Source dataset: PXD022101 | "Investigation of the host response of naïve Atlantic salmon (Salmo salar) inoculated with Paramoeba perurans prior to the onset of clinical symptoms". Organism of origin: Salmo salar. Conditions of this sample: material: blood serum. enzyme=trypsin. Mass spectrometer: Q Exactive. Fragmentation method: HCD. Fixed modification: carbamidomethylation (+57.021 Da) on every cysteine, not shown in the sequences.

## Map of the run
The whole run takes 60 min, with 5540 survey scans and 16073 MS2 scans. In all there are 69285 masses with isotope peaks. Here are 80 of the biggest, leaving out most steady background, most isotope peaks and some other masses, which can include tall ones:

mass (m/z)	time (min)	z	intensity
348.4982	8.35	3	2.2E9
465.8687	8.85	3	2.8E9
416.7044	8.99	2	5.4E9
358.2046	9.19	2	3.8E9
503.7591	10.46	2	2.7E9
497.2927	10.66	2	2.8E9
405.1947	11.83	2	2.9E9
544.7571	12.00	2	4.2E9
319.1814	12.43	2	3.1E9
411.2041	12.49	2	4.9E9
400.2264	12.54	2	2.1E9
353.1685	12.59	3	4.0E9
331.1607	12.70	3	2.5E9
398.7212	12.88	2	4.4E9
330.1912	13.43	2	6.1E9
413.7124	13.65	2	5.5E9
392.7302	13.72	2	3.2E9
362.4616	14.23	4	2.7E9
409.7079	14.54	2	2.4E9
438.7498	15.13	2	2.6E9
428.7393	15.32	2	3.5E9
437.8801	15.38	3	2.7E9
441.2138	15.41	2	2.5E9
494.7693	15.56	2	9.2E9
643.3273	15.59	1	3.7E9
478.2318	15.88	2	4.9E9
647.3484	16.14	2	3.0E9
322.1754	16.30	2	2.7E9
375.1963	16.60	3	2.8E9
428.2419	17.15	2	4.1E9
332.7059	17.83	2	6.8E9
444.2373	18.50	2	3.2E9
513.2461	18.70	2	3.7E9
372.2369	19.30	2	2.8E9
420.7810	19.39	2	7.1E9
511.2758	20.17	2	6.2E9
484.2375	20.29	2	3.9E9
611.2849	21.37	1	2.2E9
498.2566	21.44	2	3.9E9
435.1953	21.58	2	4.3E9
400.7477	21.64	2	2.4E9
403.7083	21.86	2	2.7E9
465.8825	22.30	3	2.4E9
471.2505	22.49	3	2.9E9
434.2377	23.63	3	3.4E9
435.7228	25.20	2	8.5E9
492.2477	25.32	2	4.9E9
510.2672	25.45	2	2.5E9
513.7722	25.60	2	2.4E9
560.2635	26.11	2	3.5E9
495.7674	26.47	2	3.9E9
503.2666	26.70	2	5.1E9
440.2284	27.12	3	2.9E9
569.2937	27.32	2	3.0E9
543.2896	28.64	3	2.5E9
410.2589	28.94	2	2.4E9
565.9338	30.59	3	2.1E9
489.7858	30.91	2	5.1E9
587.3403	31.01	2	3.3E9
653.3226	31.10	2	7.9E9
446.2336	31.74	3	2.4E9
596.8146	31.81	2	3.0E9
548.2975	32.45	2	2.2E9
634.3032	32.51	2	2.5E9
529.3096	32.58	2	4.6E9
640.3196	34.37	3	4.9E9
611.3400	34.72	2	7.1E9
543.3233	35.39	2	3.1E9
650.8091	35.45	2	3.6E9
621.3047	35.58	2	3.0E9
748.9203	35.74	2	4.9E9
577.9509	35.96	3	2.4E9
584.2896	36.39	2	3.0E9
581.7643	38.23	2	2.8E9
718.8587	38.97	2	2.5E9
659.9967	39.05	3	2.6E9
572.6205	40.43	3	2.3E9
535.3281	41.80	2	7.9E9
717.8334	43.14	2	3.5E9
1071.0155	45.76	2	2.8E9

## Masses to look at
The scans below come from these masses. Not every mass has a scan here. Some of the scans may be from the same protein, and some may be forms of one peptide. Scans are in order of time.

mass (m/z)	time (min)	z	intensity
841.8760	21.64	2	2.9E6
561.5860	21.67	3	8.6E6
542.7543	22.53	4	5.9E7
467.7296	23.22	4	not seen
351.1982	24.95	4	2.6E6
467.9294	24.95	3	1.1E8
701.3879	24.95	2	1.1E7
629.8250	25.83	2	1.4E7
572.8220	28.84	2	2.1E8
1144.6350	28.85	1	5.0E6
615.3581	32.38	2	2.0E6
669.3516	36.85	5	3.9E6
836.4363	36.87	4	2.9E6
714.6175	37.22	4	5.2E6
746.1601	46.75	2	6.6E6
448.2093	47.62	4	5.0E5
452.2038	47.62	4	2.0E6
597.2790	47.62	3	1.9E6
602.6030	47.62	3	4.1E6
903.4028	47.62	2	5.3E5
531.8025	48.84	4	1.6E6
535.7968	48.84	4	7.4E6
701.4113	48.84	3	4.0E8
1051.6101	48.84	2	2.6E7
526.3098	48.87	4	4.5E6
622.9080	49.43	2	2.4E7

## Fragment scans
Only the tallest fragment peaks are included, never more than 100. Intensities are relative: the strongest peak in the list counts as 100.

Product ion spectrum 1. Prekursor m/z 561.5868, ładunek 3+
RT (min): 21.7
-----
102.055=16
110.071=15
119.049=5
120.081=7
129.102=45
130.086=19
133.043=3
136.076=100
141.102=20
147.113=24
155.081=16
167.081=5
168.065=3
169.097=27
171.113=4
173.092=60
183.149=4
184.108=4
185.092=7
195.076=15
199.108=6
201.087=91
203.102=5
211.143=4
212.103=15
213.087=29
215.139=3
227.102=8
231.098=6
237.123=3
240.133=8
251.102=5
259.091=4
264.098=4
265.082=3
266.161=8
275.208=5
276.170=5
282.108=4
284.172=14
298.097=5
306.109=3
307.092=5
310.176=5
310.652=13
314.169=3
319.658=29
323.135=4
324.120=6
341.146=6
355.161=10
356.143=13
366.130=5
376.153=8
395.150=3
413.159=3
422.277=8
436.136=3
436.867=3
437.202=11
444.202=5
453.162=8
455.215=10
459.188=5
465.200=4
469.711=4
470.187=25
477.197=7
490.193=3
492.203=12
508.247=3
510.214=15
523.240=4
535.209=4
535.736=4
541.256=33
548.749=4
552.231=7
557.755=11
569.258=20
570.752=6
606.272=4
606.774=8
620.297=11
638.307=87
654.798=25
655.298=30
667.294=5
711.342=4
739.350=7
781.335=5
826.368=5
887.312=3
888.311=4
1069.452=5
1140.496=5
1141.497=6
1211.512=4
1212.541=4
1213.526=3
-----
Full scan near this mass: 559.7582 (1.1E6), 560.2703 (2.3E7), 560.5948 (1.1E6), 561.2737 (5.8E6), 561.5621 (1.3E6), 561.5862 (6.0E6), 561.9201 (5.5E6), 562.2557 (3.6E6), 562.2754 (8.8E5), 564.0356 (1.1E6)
Peak annotations:
| m/z | ion |
|---|---|
| 147.113 | y1 +K |
| 284.172 | y2 +H |
| 444.202 | y3 +C |
| 541.256 | y4 +P |
| 638.307 | y5 +P |
| 319.658 | y5(2+) |
| 739.350 | y6 +T |
| 557.755 | y9(2+) +PDY |
| 212.103 | b2 +NP |
| 341.146 | b3 +E |
| 470.187 | b4 +E |
| 569.258 | b5 +V |
| 781.335 | b7 +PD |
| 129.102 | y1-18 |
| 130.086 | y1-17 |
| 266.161 | y2-18 |
| 548.749 | y9-18(2+) |
| 195.076 | b2-17 |
| 323.135 | b3-18 |
| 324.120 | b3-17 |
| 453.162 | b4-17 |
| 552.231 | b5-17 |
| 184.108 | a2 |
| 356.143 | int(PEE) |
| 376.153 | int(PDY) |
| 395.150 | int(PCH) |
| 455.215 | int(PEEV) |
| 477.197 | int(PDYT) |
| 492.203 | int(PPCH) |
| 667.294 | int(PEEVPD) |
| 102.055 | E immonium |
| 110.071 | H immonium |
| 133.043 | C(cam) immonium |
| 136.076 | Y immonium |
ID: NPEEVPDYTPPCHK
How sure: 99%

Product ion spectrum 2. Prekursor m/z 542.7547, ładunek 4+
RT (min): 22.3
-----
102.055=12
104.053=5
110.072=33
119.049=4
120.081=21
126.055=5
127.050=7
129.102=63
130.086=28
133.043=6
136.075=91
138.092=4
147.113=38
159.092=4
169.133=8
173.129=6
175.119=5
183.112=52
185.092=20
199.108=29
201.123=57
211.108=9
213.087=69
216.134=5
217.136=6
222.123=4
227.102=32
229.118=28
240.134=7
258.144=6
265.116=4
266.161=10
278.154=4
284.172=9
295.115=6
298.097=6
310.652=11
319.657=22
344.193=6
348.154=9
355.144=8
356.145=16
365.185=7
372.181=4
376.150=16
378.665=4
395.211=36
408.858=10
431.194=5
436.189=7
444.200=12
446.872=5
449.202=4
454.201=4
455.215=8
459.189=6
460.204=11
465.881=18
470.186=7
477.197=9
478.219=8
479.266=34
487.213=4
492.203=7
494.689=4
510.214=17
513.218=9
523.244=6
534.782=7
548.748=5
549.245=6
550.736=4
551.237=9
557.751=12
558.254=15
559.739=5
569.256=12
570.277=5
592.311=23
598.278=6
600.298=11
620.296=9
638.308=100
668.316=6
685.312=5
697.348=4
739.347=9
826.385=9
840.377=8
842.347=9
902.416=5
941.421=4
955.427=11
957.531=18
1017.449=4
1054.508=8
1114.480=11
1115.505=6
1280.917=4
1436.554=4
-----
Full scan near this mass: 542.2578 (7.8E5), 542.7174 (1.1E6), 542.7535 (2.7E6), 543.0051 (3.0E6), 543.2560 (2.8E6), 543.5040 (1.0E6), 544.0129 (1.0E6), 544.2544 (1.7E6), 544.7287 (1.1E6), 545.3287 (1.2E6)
Against scan 1, the neutral mass is about 485.25 Da heavier. The peaks in common include scan 1's y1, y2, y3, y5, y5(2+), y6 and y9(2+). Moved by the same mass: scan 1's b2 to 697.348 (b6 here), b3 to 826.385 (b7 here), b4 to 955.427 (b8 here), b5 to 1054.508 (b9 here).
Peak annotations:
| m/z | ion |
|---|---|
| 147.113 | y1 +K |
| 284.172 | y2 +H |
| 444.200 | y3 +C |
| 638.308 | y5 +PP |
| 319.657 | y5(2+) |
| 739.347 | y6 +T |
| 902.416 | y7 +Y |
| 1017.449 | y8 +D |
| 1114.480 | y9 +P |
| 557.751 | y9(2+) |
| 229.118 | b2 +ID |
| 600.298 | b5 +EKN |
| 697.348 | b6 +P |
| 826.385 | b7 +E |
| 955.427 | b8 +E |
| 478.219 | b8(2+) |
| 1054.508 | b9 +V |
| 129.102 | y1-18 |
| 130.086 | y1-17 |
| 266.161 | y2-18 |
| 523.244 | y4-18 |
| 548.748 | y9-18(2+) |
| 549.245 | y9-17(2+) |
| 598.278 | y10-18(2+) |
| 211.108 | b2-18 |
| 201.123 | a2 |
| 355.144 | int(PPC) |
| 356.145 | int(PEE) |
| 376.150 | int(PDY) |
| 455.215 | int(PEEV) |
| 470.186 | int(NPEE) |
| 477.197 | int(PDYT) |
| 487.213 | int(DEKN) |
| 492.203 | int(PPCH) |
| 102.055 | E immonium |
| 110.072 | H immonium |
| 133.043 | C(cam) immonium |
| 136.075 | Y immonium |
| 558.254 | y9(2+)+i |
ID: IDEKNPEEVPDYTPPCHK
How sure: 99%

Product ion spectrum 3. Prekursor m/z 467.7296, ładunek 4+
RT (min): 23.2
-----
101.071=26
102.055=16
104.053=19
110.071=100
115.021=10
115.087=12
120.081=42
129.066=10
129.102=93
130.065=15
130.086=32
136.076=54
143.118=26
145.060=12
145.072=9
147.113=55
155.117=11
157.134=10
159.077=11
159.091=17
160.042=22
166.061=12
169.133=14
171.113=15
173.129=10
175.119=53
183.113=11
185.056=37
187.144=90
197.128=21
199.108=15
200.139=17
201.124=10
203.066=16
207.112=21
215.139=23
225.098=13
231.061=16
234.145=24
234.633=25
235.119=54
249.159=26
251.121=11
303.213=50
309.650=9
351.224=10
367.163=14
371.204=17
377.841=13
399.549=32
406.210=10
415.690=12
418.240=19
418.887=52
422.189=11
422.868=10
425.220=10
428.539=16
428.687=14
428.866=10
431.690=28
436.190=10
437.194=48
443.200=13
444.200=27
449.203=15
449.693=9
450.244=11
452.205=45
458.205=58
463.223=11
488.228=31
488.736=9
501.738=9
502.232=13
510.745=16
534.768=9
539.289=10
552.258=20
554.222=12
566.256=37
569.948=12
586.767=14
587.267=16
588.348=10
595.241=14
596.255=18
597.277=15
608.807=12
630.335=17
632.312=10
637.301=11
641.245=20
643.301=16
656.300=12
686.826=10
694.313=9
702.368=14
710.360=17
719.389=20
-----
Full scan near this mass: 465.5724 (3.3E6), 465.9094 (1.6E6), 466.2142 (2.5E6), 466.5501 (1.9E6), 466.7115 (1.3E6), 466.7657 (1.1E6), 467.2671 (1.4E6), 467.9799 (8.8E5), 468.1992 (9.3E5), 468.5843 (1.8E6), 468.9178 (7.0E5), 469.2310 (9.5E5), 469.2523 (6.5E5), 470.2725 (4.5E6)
Peak annotations: none
ID: unidentified

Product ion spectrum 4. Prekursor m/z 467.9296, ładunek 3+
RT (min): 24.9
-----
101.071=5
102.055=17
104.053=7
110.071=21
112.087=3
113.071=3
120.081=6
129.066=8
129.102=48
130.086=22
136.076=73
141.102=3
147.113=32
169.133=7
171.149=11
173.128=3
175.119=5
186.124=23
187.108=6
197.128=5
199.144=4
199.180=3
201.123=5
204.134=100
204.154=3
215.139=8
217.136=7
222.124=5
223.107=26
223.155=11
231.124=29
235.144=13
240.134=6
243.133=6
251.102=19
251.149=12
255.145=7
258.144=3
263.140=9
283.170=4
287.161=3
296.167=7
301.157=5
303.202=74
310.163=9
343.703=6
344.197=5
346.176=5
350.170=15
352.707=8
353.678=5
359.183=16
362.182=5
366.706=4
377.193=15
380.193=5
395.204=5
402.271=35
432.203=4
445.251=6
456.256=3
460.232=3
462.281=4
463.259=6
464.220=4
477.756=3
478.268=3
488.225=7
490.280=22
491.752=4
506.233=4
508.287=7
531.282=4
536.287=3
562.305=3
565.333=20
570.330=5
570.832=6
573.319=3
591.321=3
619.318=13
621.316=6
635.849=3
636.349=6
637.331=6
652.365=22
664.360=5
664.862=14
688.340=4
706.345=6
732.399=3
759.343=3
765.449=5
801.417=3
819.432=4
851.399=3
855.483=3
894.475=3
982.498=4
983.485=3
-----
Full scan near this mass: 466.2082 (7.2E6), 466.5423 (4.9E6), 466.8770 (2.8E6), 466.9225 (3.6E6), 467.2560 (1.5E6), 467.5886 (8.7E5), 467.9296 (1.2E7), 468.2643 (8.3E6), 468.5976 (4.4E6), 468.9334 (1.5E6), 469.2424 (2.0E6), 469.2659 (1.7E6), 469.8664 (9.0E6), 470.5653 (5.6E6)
Peak annotations:
| m/z | ion |
|---|---|
| 147.113 | y1 +K |
| 204.134 | y2 +G |
| 303.202 | y3 +V |
| 402.271 | y4 +V |
| 565.333 | y5 +Y |
| 283.170 | y5(2+) |
| 652.365 | y6 +S |
| 765.449 | y7 +L |
| 258.144 | b2 +EK |
| 395.204 | b3 +H |
| 508.287 | b4 +I |
| 637.331 | b5 +E |
| 129.102 | y1-18 |
| 130.086 | y1-17 |
| 186.124 | y2-18 |
| 187.108 | y2-17 |
| 240.134 | b2-18 |
| 377.193 | b3-18 |
| 490.280 | b4-18 |
| 619.318 | b5-18 |
| 310.163 | b5-18(2+) |
| 732.399 | b6-18 |
| 366.706 | b6-18(2+) |
| 819.432 | b7-18 |
| 982.498 | b8-18 |
| 983.485 | b8-17 |
| 491.752 | b8-18(2+) |
| 102.055 | a1 |
| 171.149 | int(VV-28) |
| 173.128 | int(LS-28) |
| 199.144 | int(VV) |
| 201.123 | int(LS) |
| 215.139 | int(IE-28) |
| 223.107 | int(SY-28) |
| 223.155 | int(HI-28) |
| 235.144 | int(YV-28) |
| 243.133 | int(IE) |
| 251.102 | int(SY) |
| 251.149 | int(HI) |
| 263.140 | int(YV) |
| 350.170 | int(SYV) |
| 362.182 | int(HIE-18) |
| 380.193 | int(HIE) |
| 110.071 | H immonium |
| 136.076 | Y immonium |
ID: EKHIELSYVVGK
How sure: 99%

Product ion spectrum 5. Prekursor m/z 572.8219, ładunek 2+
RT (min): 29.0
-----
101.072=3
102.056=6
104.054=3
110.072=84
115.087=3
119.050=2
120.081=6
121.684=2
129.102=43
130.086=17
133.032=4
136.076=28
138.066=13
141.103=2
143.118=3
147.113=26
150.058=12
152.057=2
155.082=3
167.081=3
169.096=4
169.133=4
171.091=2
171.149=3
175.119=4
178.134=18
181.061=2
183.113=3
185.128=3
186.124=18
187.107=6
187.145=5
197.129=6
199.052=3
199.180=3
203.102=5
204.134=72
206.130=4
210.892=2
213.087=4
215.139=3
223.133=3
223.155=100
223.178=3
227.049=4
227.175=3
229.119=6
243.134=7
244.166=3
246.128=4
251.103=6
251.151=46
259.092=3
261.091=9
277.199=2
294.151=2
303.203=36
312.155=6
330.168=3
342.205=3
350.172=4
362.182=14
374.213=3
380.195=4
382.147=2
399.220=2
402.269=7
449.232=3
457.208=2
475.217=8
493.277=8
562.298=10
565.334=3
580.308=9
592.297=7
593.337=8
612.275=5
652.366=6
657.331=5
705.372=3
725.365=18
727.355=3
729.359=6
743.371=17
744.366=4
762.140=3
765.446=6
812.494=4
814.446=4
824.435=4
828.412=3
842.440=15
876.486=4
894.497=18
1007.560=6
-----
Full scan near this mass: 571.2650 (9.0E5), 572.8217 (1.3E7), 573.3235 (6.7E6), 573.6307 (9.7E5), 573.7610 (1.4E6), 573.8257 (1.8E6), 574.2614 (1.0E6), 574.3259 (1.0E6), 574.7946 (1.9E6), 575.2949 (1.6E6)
Compared with scan 4, the neutral mass is about 257.14 Da lighter. Recurring here: scan 4's y1, y2, y3, y4, y5, y6 and y7. Moved by the same mass: that scan's b4 to 251.151 (b2 here), b5 to 380.195 (b3 here).
Peak annotations:
| m/z | ion |
|---|---|
| 147.113 | y1 +K |
| 204.134 | y2 +G |
| 303.203 | y3 +V |
| 402.269 | y4 +V |
| 565.334 | y5 +Y |
| 652.366 | y6 +S |
| 765.446 | y7 +L |
| 894.497 | y8 +E |
| 251.151 | b2 +HI |
| 380.195 | b3 +E |
| 493.277 | b4 +L |
| 580.308 | b5 +S |
| 743.371 | b6 +Y |
| 842.440 | b7 +V |
| 129.102 | y1-18 |
| 130.086 | y1-17 |
| 186.124 | y2-18 |
| 187.107 | y2-17 |
| 876.486 | y8-18 |
| 362.182 | b3-18 |
| 562.298 | b5-18 |
| 725.365 | b6-18 |
| 824.435 | b7-18 |
| 223.155 | a2 |
| 814.446 | a7 |
| 215.139 | int(IE-28) |
| 243.134 | int(IE) |
| 251.103 | int(SY) |
| 312.155 | int(ELS-18) |
| 330.168 | int(ELS) |
| 350.172 | int(SYV) |
| 102.056 | E immonium |
| 110.072 | H immonium |
| 136.076 | Y immonium |
ID: HIELSYVVGK
How sure: 99%

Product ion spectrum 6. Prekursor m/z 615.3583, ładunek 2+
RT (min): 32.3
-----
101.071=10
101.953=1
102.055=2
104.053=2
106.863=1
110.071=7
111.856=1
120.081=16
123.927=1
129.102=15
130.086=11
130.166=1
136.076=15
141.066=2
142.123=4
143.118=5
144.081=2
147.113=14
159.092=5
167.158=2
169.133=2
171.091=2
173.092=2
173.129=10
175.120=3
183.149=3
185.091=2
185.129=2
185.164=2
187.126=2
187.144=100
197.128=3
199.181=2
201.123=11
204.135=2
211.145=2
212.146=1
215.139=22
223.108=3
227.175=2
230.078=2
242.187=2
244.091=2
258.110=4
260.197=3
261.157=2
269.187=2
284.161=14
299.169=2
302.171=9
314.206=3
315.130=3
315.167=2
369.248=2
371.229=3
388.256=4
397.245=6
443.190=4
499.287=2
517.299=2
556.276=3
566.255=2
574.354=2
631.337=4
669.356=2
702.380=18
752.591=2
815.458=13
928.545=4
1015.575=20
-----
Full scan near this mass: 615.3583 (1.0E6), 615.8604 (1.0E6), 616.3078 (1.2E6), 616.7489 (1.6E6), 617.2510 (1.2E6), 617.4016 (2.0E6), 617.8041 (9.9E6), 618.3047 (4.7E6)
Peak annotations:
| m/z | ion |
|---|---|
| 147.113 | y1 +K |
| 260.197 | y2 +I |
| 388.256 | y3 +Q |
| 517.299 | y4 +E |
| 631.337 | y5 +N |
| 702.380 | y6 +A |
| 815.458 | y7 +I |
| 928.545 | y8 +L |
| 1015.575 | y9 +S |
| 215.139 | b2 +TI |
| 302.171 | b3 +S |
| 129.102 | y1-18 |
| 130.086 | y1-17 |
| 242.187 | y2-18 |
| 371.229 | y3-17 |
| 499.287 | y4-18 |
| 197.128 | b2-18 |
| 284.161 | b3-18 |
| 397.245 | b4-18 |
| 187.144 | a2 |
| 173.129 | int(IS-28) |
| 185.129 | int(IA) |
| 199.181 | int(LI-28) |
| 201.123 | int(IS) |
| 227.175 | int(LI) |
| 244.091 | int(NE) |
| 258.110 | int(EQ) |
| 299.169 | int(IAN) |
| 314.206 | int(ISL) |
| 315.130 | int(ANE) |
| 443.190 | int(ANEQ) |
| 101.071 | Q immonium |
| 102.055 | E immonium |
ID: TISLIANEQIK
How sure: 99%

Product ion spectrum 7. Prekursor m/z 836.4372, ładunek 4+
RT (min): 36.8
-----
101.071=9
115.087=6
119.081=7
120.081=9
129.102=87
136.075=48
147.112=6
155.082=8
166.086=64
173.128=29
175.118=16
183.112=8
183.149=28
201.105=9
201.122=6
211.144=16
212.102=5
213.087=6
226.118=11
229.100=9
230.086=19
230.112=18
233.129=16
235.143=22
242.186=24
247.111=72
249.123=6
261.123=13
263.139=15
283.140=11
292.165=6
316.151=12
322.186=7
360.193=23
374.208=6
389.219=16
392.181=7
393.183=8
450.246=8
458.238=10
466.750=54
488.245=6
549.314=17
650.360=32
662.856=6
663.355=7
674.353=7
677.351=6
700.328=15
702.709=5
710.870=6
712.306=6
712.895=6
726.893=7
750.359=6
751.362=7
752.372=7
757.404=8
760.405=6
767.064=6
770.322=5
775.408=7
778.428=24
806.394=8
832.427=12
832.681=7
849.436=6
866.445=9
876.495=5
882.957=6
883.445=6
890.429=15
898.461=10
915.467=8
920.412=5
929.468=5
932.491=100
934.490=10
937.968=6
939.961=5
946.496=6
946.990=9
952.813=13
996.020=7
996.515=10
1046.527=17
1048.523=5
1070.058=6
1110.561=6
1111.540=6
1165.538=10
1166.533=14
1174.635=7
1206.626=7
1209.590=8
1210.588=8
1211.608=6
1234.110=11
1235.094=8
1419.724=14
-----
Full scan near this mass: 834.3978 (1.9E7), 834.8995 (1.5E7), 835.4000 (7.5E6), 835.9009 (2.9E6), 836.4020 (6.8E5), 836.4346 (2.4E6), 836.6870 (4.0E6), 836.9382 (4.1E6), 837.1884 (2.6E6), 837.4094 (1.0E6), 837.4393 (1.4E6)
Peak annotations:
| m/z | ion |
|---|---|
| 175.118 | y1 +R |
| 322.186 | y2 +F |
| 450.246 | y3 +Q |
| 549.314 | y4 +V |
| 650.360 | y5 +T |
| 778.428 | y6 +Q |
| 932.491 | y8 +PG |
| 466.750 | y8(2+) |
| 1046.527 | y9 +N |
| 1209.590 | y10 +Y |
| 1419.724 | y12 +PI |
| 946.496 | y16(2+) |
| 996.020 | y17(2+) +V |
| 1234.110 | y21(2+) |
| 247.111 | b2 +VM[Oxidation] |
| 360.193 | b3 +I |
| 876.495 | b7 |
| 898.461 | b15(2+) |
| 674.353 | b17(3+) +KP |
| 760.405 | y6-18 |
| 915.467 | y8-17 |
| 458.238 | y8-17(2+) |
| 937.968 | y16-17(2+) |
| 183.112 | b2-64 |
| 229.100 | b2-18 |
| 832.427 | b14-17(2+) |
| 283.140 | int(PGQ) |
| 374.208 | int(PIY) |
| 389.219 | int(M[Oxidation]IK) |
| 488.245 | int(PIYN) |
| 101.071 | Q immonium |
| 120.081 | F immonium |
| 136.075 | Y immonium |
| 946.990 | y16(2+)+i |
| 996.515 | y17(2+)+i |
| 1210.588 | y10+i |
ID: VM[Oxidation]IKPYKPMTFVQTDKPIYNPGQTVQFR
How sure: 99%

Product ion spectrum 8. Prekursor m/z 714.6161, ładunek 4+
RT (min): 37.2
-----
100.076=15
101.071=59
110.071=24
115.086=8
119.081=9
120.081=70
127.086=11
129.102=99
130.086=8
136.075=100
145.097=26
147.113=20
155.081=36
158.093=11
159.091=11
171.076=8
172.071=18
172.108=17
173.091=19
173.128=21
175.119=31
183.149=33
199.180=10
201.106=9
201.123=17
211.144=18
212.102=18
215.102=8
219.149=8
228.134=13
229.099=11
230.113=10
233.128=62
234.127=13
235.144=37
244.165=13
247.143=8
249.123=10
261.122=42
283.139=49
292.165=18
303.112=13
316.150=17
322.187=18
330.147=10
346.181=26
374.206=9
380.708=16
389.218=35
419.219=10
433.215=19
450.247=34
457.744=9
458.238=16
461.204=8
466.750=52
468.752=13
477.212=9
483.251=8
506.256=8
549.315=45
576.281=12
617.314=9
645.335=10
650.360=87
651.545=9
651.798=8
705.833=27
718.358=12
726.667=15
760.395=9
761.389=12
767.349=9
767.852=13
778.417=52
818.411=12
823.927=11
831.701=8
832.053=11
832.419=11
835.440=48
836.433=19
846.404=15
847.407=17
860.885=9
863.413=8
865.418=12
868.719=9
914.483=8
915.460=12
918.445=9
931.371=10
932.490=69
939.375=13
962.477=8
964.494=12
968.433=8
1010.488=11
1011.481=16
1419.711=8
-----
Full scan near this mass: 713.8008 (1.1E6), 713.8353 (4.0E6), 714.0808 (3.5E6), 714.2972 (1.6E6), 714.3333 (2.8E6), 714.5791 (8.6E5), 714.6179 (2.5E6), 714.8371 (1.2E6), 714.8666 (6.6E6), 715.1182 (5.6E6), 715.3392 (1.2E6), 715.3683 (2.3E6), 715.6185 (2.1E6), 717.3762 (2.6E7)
Relative to scan 7, this peptide measures about 487.28 Da lighter. Recurring here: scan 7's y2, y3, y4, y5, y6, y8, y8(2+) and y12. Shifted by that mass: scan 7's b7 to 389.218 (b3 here).
Peak annotations:
| m/z | ion |
|---|---|
| 175.119 | y1 +R |
| 322.187 | y2 +F |
| 450.247 | y3 +Q |
| 549.315 | y4 +V |
| 650.360 | y5 +T |
| 778.417 | y6 +Q |
| 835.440 | y7 +G |
| 932.490 | y8 +P |
| 466.750 | y8(2+) |
| 1419.711 | y12 |
| 261.122 | b2 +PY |
| 389.218 | b3 +K |
| 617.314 | b5 +PM |
| 718.358 | b6 +T |
| 865.418 | b7 +F |
| 433.215 | b7(2+) |
| 964.494 | b8 +V |
| 823.927 | b14(2+) |
| 962.477 | b16(2+) +YN |
| 158.093 | y1-17 |
| 760.395 | y6-18 |
| 761.389 | y6-17 |
| 380.708 | y6-18(2+) |
| 818.411 | y7-17 |
| 914.483 | y8-18 |
| 915.460 | y8-17 |
| 457.744 | y8-18(2+) |
| 458.238 | y8-17(2+) |
| 847.407 | b7-18 |
| 233.128 | a2 |
| 127.086 | int(PG-28) |
| 155.081 | int(PG) |
| 173.128 | int(TV-28) |
| 183.149 | int(PI-28) |
| 201.106 | int(PM-28) |
| 201.123 | int(TV) |
| 211.144 | int(PI) |
| 212.102 | int(NP) |
| 219.149 | int(FV-28) |
| 228.134 | int(VQ) |
| 229.099 | int(PM) |
| 230.113 | int(QT) |
| 247.143 | int(FV) |
| 249.123 | int(TF) |
| 283.139 | int(PGQ) |
| 292.165 | int(YK) |
| 330.147 | int(PMT) |
| 374.206 | int(PIY) |
| 477.212 | int(PMTF) |
| 483.251 | int(PGQTV) |
| 576.281 | int(PMTFV) |
| 101.071 | Q immonium |
| 120.081 | F immonium |
| 136.075 | Y immonium |
ID: PYKPMTFVQTDKPIYNPGQTVQFR
How sure: 99%

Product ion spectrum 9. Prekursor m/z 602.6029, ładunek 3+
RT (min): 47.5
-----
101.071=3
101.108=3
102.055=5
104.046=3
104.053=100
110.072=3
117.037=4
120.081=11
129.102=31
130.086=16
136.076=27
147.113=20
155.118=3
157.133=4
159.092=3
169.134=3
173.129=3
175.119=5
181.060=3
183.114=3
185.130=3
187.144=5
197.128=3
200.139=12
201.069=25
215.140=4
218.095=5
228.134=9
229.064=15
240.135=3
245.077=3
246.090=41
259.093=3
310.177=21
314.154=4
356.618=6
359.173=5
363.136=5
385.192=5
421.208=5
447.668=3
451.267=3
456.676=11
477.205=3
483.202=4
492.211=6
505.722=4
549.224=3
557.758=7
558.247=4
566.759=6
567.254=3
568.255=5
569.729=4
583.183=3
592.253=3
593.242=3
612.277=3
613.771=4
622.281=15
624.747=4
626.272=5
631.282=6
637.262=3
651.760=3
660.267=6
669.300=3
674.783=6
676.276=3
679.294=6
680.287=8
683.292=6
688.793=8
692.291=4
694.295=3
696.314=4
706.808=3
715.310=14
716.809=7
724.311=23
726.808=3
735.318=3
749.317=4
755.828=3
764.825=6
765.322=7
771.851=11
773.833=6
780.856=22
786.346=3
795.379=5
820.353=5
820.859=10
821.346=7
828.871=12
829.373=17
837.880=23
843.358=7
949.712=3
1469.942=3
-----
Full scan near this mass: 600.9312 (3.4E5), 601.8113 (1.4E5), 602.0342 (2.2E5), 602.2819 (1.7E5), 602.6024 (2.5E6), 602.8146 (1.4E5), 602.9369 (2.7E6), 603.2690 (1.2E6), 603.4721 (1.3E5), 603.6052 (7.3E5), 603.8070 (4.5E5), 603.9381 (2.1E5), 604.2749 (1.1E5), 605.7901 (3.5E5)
Peak annotations:
| m/z | ion |
|---|---|
| 147.113 | y1 +K |
| 310.177 | y2 +Y |
| 568.255 | y4 +EE |
| 696.314 | y5 +Q |
| 795.379 | y6 +V |
| 688.793 | y11(2+) |
| 724.311 | y12(2+) +A |
| 780.856 | y13(2+) +L |
| 837.880 | y14(2+) +N |
| 246.090 | b2 +MN |
| 359.173 | b3 +L |
| 583.183 | b5 +AD[Cation:Ca] |
| 129.102 | y1-18 |
| 130.086 | y1-17 |
| 421.208 | y3-18 |
| 679.294 | y5-17 |
| 680.287 | y11-17(2+) |
| 715.310 | y12-18(2+) |
| 771.851 | y13-18(2+) |
| 828.871 | y14-18(2+) |
| 829.373 | y14-17(2+) |
| 229.064 | b2-17 |
| 218.095 | a2 |
| 200.139 | int(NL-28) |
| 228.134 | int(NL) |
| 259.093 | int(EE) |
| 101.071 | Q immonium |
| 101.108 | K immonium |
| 102.055 | E immonium |
| 104.053 | M immonium |
| 136.076 | Y immonium |
ID: MNLADEISVVQEEYK, carrying a calcium ion in place of two protons (+37.947 Da) at an undetermined site
How sure: 90%

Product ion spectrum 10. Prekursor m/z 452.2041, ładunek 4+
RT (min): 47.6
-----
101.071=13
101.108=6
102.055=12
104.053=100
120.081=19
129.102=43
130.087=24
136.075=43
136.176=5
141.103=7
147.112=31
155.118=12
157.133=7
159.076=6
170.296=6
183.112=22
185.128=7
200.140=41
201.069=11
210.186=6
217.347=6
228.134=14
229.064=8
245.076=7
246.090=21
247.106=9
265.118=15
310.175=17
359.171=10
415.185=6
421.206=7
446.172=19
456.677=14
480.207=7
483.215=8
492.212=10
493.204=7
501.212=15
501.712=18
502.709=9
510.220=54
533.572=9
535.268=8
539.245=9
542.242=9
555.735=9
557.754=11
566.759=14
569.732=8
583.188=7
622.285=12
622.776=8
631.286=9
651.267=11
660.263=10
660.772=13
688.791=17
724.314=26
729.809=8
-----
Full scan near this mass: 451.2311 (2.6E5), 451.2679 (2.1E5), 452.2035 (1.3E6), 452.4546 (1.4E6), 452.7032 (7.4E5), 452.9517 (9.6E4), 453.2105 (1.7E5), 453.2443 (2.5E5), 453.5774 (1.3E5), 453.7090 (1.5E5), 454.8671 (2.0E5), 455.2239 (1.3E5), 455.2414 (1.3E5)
The same neutral mass as scan 9, at another charge and at about the same time. A modification may sit on another residue here, which would move the fragments between the two sites. Shared peaks include that scan's b2, b3, y1, y2, y11(2+) and y12(2+).
Peak annotations:
| m/z | ion |
|---|---|
| 147.112 | y1 +K |
| 310.175 | y2 +Y |
| 510.220 | y8(2+) |
| 566.759 | y9(2+) +I |
| 631.286 | y10(2+) +E |
| 688.791 | y11(2+) +D |
| 724.314 | y12(2+) +A |
| 246.090 | b2 +MN |
| 359.171 | b3 +L |
| 129.102 | y1-18 |
| 130.087 | y1-17 |
| 421.206 | y3-18 |
| 501.212 | y8-18(2+) |
| 501.712 | y8-17(2+) |
| 557.754 | y9-18(2+) |
| 622.285 | y10-18(2+) |
| 622.776 | y10-17(2+) |
| 229.064 | b2-17 |
| 157.133 | int(LA-28) |
| 185.128 | int(LA) |
| 200.140 | int(NL-28) |
| 228.134 | int(NL) |
| 245.076 | int(DE) |
| 101.071 | Q immonium |
| 101.108 | K immonium |
| 102.055 | E immonium |
| 104.053 | M immonium |
| 136.075 | Y immonium |
ID: MNLADEISVVQEEYK with a calcium ion in place of two protons (+37.947 Da) (unlocalised)
How sure: 90%

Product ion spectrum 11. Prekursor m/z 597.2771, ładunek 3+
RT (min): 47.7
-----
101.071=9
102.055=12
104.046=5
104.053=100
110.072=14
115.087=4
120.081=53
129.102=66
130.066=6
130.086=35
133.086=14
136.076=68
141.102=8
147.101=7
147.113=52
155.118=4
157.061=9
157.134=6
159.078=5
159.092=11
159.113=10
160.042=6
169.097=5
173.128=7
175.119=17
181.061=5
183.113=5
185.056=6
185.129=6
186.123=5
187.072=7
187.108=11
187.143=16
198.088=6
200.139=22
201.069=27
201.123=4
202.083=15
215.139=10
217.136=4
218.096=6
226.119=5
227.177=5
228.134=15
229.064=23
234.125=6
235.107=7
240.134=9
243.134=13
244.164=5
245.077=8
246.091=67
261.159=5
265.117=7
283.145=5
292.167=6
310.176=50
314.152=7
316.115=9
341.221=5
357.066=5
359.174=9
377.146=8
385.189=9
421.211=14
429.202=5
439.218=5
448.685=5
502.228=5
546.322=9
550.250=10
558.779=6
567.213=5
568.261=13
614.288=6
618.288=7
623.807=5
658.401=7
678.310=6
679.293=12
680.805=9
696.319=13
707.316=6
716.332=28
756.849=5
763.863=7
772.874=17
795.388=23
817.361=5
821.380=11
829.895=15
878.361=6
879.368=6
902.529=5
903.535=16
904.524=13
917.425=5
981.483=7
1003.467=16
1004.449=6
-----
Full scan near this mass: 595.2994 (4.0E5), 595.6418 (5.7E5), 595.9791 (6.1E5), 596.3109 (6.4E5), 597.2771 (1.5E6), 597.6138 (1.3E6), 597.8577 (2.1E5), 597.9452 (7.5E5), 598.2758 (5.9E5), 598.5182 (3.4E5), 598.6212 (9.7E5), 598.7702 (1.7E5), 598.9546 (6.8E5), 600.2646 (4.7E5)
Relative to scan 9, this peptide measures about 15.98 Da lighter. Shared peaks include scan 9's b2, b3, y1, y2, y4, y5 and y6. Shifted by that mass, divided by the ion's charge: scan 9's y12(2+) to 716.332, y13(2+) to 772.874, y14(2+) to 829.895.
Peak annotations:
| m/z | ion |
|---|---|
| 147.113 | y1 +K |
| 310.176 | y2 +Y |
| 439.218 | y3 +E |
| 568.261 | y4 +E |
| 696.319 | y5 +Q |
| 795.388 | y6 +V |
| 981.483 | y8 +SV |
| 716.332 | y12(2+) |
| 772.874 | y13(2+) +L |
| 829.895 | y14(2+) +N |
| 246.091 | b2 +MN |
| 359.174 | b3 +L |
| 129.102 | y1-18 |
| 130.086 | y1-17 |
| 292.167 | y2-18 |
| 421.211 | y3-18 |
| 550.250 | y4-18 |
| 678.310 | y5-18 |
| 679.293 | y5-17 |
| 763.863 | y13-18(2+) |
| 821.380 | y14-17(2+) |
| 229.064 | b2-17 |
| 878.361 | b8-18 |
| 218.096 | a2 |
| 157.134 | int(LA-28) |
| 159.113 | int(SV-28) |
| 169.097 | int(SV-18) |
| 173.128 | int(IS-28) |
| 183.113 | int(IS-18) |
| 185.129 | int(LA) |
| 187.108 | int(SV) |
| 200.139 | int(NL-28) |
| 201.123 | int(IS) |
| 215.139 | int(EI-28) |
| 228.134 | int(NL) |
| 243.134 | int(EI) |
| 101.071 | Q immonium |
| 102.055 | E immonium |
| 104.053 | M immonium |
| 136.076 | Y immonium |
| 879.368 | b8-18+i |
ID: MNLADEISVVQEEYK, carrying a sodium ion in place of a proton (+21.982 Da) at an undetermined site
How sure: 90%

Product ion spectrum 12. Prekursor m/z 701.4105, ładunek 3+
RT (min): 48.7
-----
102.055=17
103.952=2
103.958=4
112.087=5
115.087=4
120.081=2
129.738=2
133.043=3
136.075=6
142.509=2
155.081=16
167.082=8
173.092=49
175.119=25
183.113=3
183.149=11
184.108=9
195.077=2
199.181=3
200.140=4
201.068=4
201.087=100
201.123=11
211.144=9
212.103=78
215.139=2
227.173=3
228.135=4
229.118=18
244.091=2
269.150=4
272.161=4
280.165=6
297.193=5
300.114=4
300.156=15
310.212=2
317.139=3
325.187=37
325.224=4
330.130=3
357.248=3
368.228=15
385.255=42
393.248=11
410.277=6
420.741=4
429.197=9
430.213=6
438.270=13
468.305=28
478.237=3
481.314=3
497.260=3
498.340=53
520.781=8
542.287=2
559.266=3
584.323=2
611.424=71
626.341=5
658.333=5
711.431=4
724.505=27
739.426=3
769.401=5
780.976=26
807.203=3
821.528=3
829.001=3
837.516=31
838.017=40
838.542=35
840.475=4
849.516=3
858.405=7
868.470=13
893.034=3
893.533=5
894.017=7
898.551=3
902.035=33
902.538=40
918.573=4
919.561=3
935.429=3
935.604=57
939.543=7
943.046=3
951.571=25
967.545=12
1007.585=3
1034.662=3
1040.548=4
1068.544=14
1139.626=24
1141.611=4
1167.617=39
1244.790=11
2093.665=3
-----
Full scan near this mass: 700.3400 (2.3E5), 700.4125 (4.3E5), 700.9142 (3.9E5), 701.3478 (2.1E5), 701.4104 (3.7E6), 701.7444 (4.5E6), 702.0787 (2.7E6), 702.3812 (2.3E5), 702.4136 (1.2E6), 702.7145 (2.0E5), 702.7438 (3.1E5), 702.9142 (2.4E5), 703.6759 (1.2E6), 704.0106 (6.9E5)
Peak annotations:
| m/z | ion |
|---|---|
| 175.119 | y1 +R |
| 385.255 | y3 +PI |
| 498.340 | y4 +I |
| 611.424 | y5 +I |
| 724.505 | y6 +I |
| 935.604 | y8 +PN |
| 468.305 | y8(2+) |
| 1034.662 | y9 +V |
| 780.976 | y13(2+) |
| 837.516 | y14(2+) +L |
| 902.035 | y15(2+) +E |
| 951.571 | y16(2+) +V |
| 201.087 | b2 +AE |
| 300.156 | b3 +V |
| 429.197 | b4 +E |
| 542.287 | b5 +L |
| 478.237 | b8(2+) +CRP |
| 1068.544 | b9 +L |
| 1167.617 | b10 +V |
| 368.228 | y3-17 |
| 481.314 | y4-17 |
| 821.528 | y7-17 |
| 918.573 | y8-17 |
| 829.001 | y14-17(2+) |
| 893.034 | y15-18(2+) |
| 1007.585 | y17-17(2+) |
| 173.092 | a2 |
| 272.161 | a3 |
| 1139.626 | a10 |
| 183.149 | int(PL-28) |
| 184.108 | int(PN-28) |
| 199.181 | int(II-28) |
| 200.140 | int(NI-28) |
| 201.123 | int(EV-28) |
| 211.144 | int(PL) |
| 212.103 | int(PN) |
| 227.173 | int(II) |
| 228.135 | int(NI) |
| 229.118 | int(EV) |
| 310.212 | int(PLV) |
| 317.139 | int(CR) |
| 325.187 | int(PNI) |
| 438.270 | int(PNII) |
| 559.266 | int(ELCR) |
| 102.055 | E immonium |
| 112.087 | R-17 immonium |
| 133.043 | C(cam) immonium |
| 838.017 | y14(2+)+i |
| 893.533 | y15-18(2+)+i |
| 902.538 | y15(2+)+i |
ID: AEVELCRPLVPNIIIPIR
How sure: 99%

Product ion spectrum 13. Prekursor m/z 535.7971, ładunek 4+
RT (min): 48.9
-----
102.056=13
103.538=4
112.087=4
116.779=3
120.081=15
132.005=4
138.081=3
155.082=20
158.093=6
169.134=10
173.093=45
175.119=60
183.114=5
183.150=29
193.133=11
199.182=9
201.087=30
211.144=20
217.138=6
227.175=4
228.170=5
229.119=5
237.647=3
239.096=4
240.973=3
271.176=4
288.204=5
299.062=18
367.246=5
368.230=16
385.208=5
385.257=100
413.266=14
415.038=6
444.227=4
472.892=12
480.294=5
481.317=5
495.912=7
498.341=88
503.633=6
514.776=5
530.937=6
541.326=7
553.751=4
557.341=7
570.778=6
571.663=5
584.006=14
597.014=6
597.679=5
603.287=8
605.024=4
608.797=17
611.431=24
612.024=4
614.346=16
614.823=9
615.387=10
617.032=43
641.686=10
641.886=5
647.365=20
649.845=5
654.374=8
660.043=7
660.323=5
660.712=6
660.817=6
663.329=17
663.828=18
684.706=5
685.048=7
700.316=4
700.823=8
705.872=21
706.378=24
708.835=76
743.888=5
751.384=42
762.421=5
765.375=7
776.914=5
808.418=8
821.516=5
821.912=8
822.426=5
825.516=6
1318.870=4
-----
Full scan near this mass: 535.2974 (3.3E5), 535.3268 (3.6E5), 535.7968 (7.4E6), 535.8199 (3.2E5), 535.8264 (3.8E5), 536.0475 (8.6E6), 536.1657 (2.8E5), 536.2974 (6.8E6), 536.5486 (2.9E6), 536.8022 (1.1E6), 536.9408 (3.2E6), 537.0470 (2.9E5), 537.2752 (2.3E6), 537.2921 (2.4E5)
Peak annotations: none
ID: no reliable match

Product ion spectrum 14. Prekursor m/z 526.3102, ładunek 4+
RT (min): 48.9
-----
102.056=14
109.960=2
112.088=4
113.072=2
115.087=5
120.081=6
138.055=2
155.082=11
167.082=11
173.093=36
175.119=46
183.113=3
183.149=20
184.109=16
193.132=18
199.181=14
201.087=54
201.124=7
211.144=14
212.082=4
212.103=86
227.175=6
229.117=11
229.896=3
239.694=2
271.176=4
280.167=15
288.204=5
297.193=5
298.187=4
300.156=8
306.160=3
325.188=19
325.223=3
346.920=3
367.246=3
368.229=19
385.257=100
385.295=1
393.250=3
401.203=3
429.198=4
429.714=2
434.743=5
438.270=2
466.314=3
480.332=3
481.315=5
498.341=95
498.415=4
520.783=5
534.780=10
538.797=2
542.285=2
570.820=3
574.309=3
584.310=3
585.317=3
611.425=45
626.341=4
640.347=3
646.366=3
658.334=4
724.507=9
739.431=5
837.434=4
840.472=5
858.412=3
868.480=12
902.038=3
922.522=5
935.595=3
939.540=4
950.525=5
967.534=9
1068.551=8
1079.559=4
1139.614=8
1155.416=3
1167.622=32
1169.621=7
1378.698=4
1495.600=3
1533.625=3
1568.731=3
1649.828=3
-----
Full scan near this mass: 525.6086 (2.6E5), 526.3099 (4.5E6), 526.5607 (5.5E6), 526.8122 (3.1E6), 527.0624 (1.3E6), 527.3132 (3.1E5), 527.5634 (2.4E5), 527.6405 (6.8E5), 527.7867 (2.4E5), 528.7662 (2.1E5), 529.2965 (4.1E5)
Same neutral mass as scan 12, at another charge and at about the same time. Shared peaks include scan 12's b9, b10, y1, y3, y4, y5, y6 and y15(2+).
Peak annotations:
| m/z | ion |
|---|---|
| 175.119 | y1 +R |
| 288.204 | y2 +I |
| 385.257 | y3 +P |
| 193.132 | y3(2+) |
| 498.341 | y4 +I |
| 611.425 | y5 +I |
| 724.507 | y6 +I |
| 902.038 | y15(2+) |
| 201.087 | b2 +AE |
| 300.156 | b3 +V |
| 429.198 | b4 +E |
| 542.285 | b5 +L |
| 858.412 | b7 +CR |
| 429.714 | b7(2+) |
| 1068.551 | b9 +PL |
| 534.780 | b9(2+) |
| 1167.622 | b10 +V |
| 584.310 | b10(2+) |
| 271.176 | y2-17 |
| 367.246 | y3-18 |
| 368.229 | y3-17 |
| 480.332 | y4-18 |
| 481.315 | y4-17 |
| 173.093 | a2 |
| 401.203 | a4 |
| 183.149 | int(PL-28) |
| 184.109 | int(PN-28) |
| 199.181 | int(II-28) |
| 201.124 | int(EV-28) |
| 211.144 | int(PL) |
| 212.103 | int(PN) |
| 227.175 | int(II) |
| 229.117 | int(EV) |
| 325.188 | int(PNI) |
| 438.270 | int(PNII) |
| 466.314 | int(RPLV) |
| 102.056 | E immonium |
| 112.088 | R-17 immonium |
ID: AEVELCRPLVPNIIIPIR
How sure: 99%

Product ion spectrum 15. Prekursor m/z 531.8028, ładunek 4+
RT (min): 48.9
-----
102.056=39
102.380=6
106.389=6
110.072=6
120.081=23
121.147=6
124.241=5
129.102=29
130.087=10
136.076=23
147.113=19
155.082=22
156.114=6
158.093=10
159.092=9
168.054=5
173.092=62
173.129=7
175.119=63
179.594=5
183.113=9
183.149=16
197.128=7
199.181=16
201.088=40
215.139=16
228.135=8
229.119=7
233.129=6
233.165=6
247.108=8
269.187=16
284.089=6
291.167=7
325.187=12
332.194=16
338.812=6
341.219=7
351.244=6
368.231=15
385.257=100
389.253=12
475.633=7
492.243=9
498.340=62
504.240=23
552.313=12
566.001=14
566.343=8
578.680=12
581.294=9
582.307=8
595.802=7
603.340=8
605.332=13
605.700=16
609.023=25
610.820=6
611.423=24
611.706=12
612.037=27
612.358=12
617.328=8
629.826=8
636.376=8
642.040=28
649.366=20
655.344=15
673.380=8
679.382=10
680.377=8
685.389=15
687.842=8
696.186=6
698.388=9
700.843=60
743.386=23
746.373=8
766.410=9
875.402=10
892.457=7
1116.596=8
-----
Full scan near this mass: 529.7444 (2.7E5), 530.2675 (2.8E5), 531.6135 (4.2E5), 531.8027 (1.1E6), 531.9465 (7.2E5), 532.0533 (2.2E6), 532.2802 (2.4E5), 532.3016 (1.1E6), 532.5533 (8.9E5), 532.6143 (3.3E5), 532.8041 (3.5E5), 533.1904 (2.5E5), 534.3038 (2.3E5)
Peak annotations:
| m/z | ion |
|---|---|
| 175.119 | y1 +R |
| 385.257 | y3 +PI |
| 498.340 | y4 +I |
| 611.423 | y5 +I |
| 609.023 | y15(3+) |
| 642.040 | y16(3+) +V |
| 201.088 | b2 +AE |
| 158.093 | y1-17 |
| 368.231 | y3-17 |
| 173.092 | a2 |
| 325.187 | int(PNI) |
| 341.219 | int(NII) |
| 102.056 | E immonium |
ID: AEVELCRPLVPNIIIPIR, carrying a sodium ion in place of a proton (+21.982 Da) at an undetermined site
How sure: 40%

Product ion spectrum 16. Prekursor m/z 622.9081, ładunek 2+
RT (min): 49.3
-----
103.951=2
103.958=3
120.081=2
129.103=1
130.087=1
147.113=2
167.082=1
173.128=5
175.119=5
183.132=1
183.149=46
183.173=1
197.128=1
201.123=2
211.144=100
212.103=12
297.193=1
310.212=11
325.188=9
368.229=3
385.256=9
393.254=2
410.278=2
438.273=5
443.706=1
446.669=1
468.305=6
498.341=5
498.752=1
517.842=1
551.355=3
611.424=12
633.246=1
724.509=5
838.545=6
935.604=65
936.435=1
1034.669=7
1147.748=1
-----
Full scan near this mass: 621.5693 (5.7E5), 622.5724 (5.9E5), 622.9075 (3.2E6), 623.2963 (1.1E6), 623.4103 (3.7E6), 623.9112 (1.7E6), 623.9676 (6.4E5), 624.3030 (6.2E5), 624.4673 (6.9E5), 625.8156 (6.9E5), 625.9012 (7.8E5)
Relative to scan 12, this peptide measures about 857.41 Da lighter. The peaks in common include scan 12's y1, y3, y4, y5, y6, y8, y8(2+) and y9. Shifted by that mass: scan 12's b10 to 310.212 (b3 here).
Peak annotations:
| m/z | ion |
|---|---|
| 175.119 | y1 +R |
| 385.256 | y3 +PI |
| 498.341 | y4 +I |
| 611.424 | y5 +I |
| 724.509 | y6 +I |
| 838.545 | y7 +N |
| 935.604 | y8 +P |
| 468.305 | y8(2+) |
| 1034.669 | y9 +V |
| 517.842 | y9(2+) |
| 1147.748 | y10 +L |
| 211.144 | b2 +PL |
| 310.212 | b3 +V |
| 368.229 | y3-17 |
| 183.149 | a2 |
| 197.128 | int(VP) |
| 212.103 | int(PN) |
| 325.188 | int(PNI) |
| 438.273 | int(PNII) |
| 551.355 | int(PNIII) |
ID: PLVPNIIIPIR
How sure: 99%

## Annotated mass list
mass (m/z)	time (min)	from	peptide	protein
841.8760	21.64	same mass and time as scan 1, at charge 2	NPEEVPDYTPPCHK	Alpha-2-macroglobulin (A0A1S3NRT6)
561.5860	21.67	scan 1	NPEEVPDYTPPCHK	Alpha-2-macroglobulin (A0A1S3NRT6)
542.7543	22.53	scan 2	IDEKNPEEVPDYTPPCHK	Alpha-2-macroglobulin (A0A1S3NRT6)
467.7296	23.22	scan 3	unassigned	-
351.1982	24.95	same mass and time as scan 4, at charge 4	EKHIELSYVVGK	Alpha-2-macroglobulin (A0A1S3NRT6)
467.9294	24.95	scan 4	EKHIELSYVVGK	Alpha-2-macroglobulin (A0A1S3NRT6)
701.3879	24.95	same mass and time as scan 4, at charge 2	EKHIELSYVVGK	Alpha-2-macroglobulin (A0A1S3NRT6)
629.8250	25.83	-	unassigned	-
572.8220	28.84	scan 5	HIELSYVVGK	Alpha-2-macroglobulin (A0A1S3NRT6)
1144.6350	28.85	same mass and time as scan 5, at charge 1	HIELSYVVGK	Alpha-2-macroglobulin (A0A1S3NRT6)
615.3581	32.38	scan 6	TISLIANEQIK	Alpha-2-macroglobulin (A0A1S3NRT6)
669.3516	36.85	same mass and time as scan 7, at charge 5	VM[Oxidation]IKPYKPMTFVQTDKPIYNPGQTVQFR	Alpha-2-macroglobulin (A0A1S3NRT6)
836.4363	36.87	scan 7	VM[Oxidation]IKPYKPMTFVQTDKPIYNPGQTVQFR	Alpha-2-macroglobulin (A0A1S3NRT6)
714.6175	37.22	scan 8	PYKPMTFVQTDKPIYNPGQTVQFR	Alpha-2-macroglobulin (A0A1S3NRT6)
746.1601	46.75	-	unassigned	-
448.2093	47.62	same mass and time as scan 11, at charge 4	MNLADEISVVQEEYK + a sodium ion in place of a proton (+21.982 Da) (site open)	Alpha-2-macroglobulin (A0A1S3NRT6)
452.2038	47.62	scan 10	MNLADEISVVQEEYK with a calcium ion in place of two protons (+37.947 Da); the site is not settled	Alpha-2-macroglobulin (A0A1S3NRT6)
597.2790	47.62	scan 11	MNLADEISVVQEEYK + a sodium ion in place of a proton (+21.982 Da) (site open)	Alpha-2-macroglobulin (A0A1S3NRT6)
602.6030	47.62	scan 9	MNLADEISVVQEEYK plus a calcium ion in place of two protons (+37.947 Da), site not determined	Alpha-2-macroglobulin (A0A1S3NRT6)
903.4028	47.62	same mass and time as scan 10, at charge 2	MNLADEISVVQEEYK, carrying a calcium ion in place of two protons (+37.947 Da) at an undetermined site	Alpha-2-macroglobulin (A0A1S3NRT6)
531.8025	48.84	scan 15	AEVELCRPLVPNIIIPIR, carrying a sodium ion in place of a proton (+21.982 Da) at an undetermined site (only a guess)	Alpha-2-macroglobulin (A0A1S3NRT6), if the peptide is right
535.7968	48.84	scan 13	unassigned	-
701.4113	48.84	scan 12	AEVELCRPLVPNIIIPIR	Alpha-2-macroglobulin (A0A1S3NRT6)
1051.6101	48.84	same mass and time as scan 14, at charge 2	AEVELCRPLVPNIIIPIR	Alpha-2-macroglobulin (A0A1S3NRT6)
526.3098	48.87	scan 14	AEVELCRPLVPNIIIPIR	Alpha-2-macroglobulin (A0A1S3NRT6)
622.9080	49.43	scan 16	PLVPNIIIPIR	Alpha-2-macroglobulin (A0A1S3NRT6)

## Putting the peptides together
- Scans 1, 2, 4, 5, 6, 7, 8, 9, 10, 11, 12, 14 and 16: 10 peptides of Alpha-2-macroglobulin (LOC106580921, A0A1S3NRT6). These scans cover residues 61-71, 118-145, 230-244, 261-296 and 347-358 of its 1461 residues. Scan 15 may belong here too.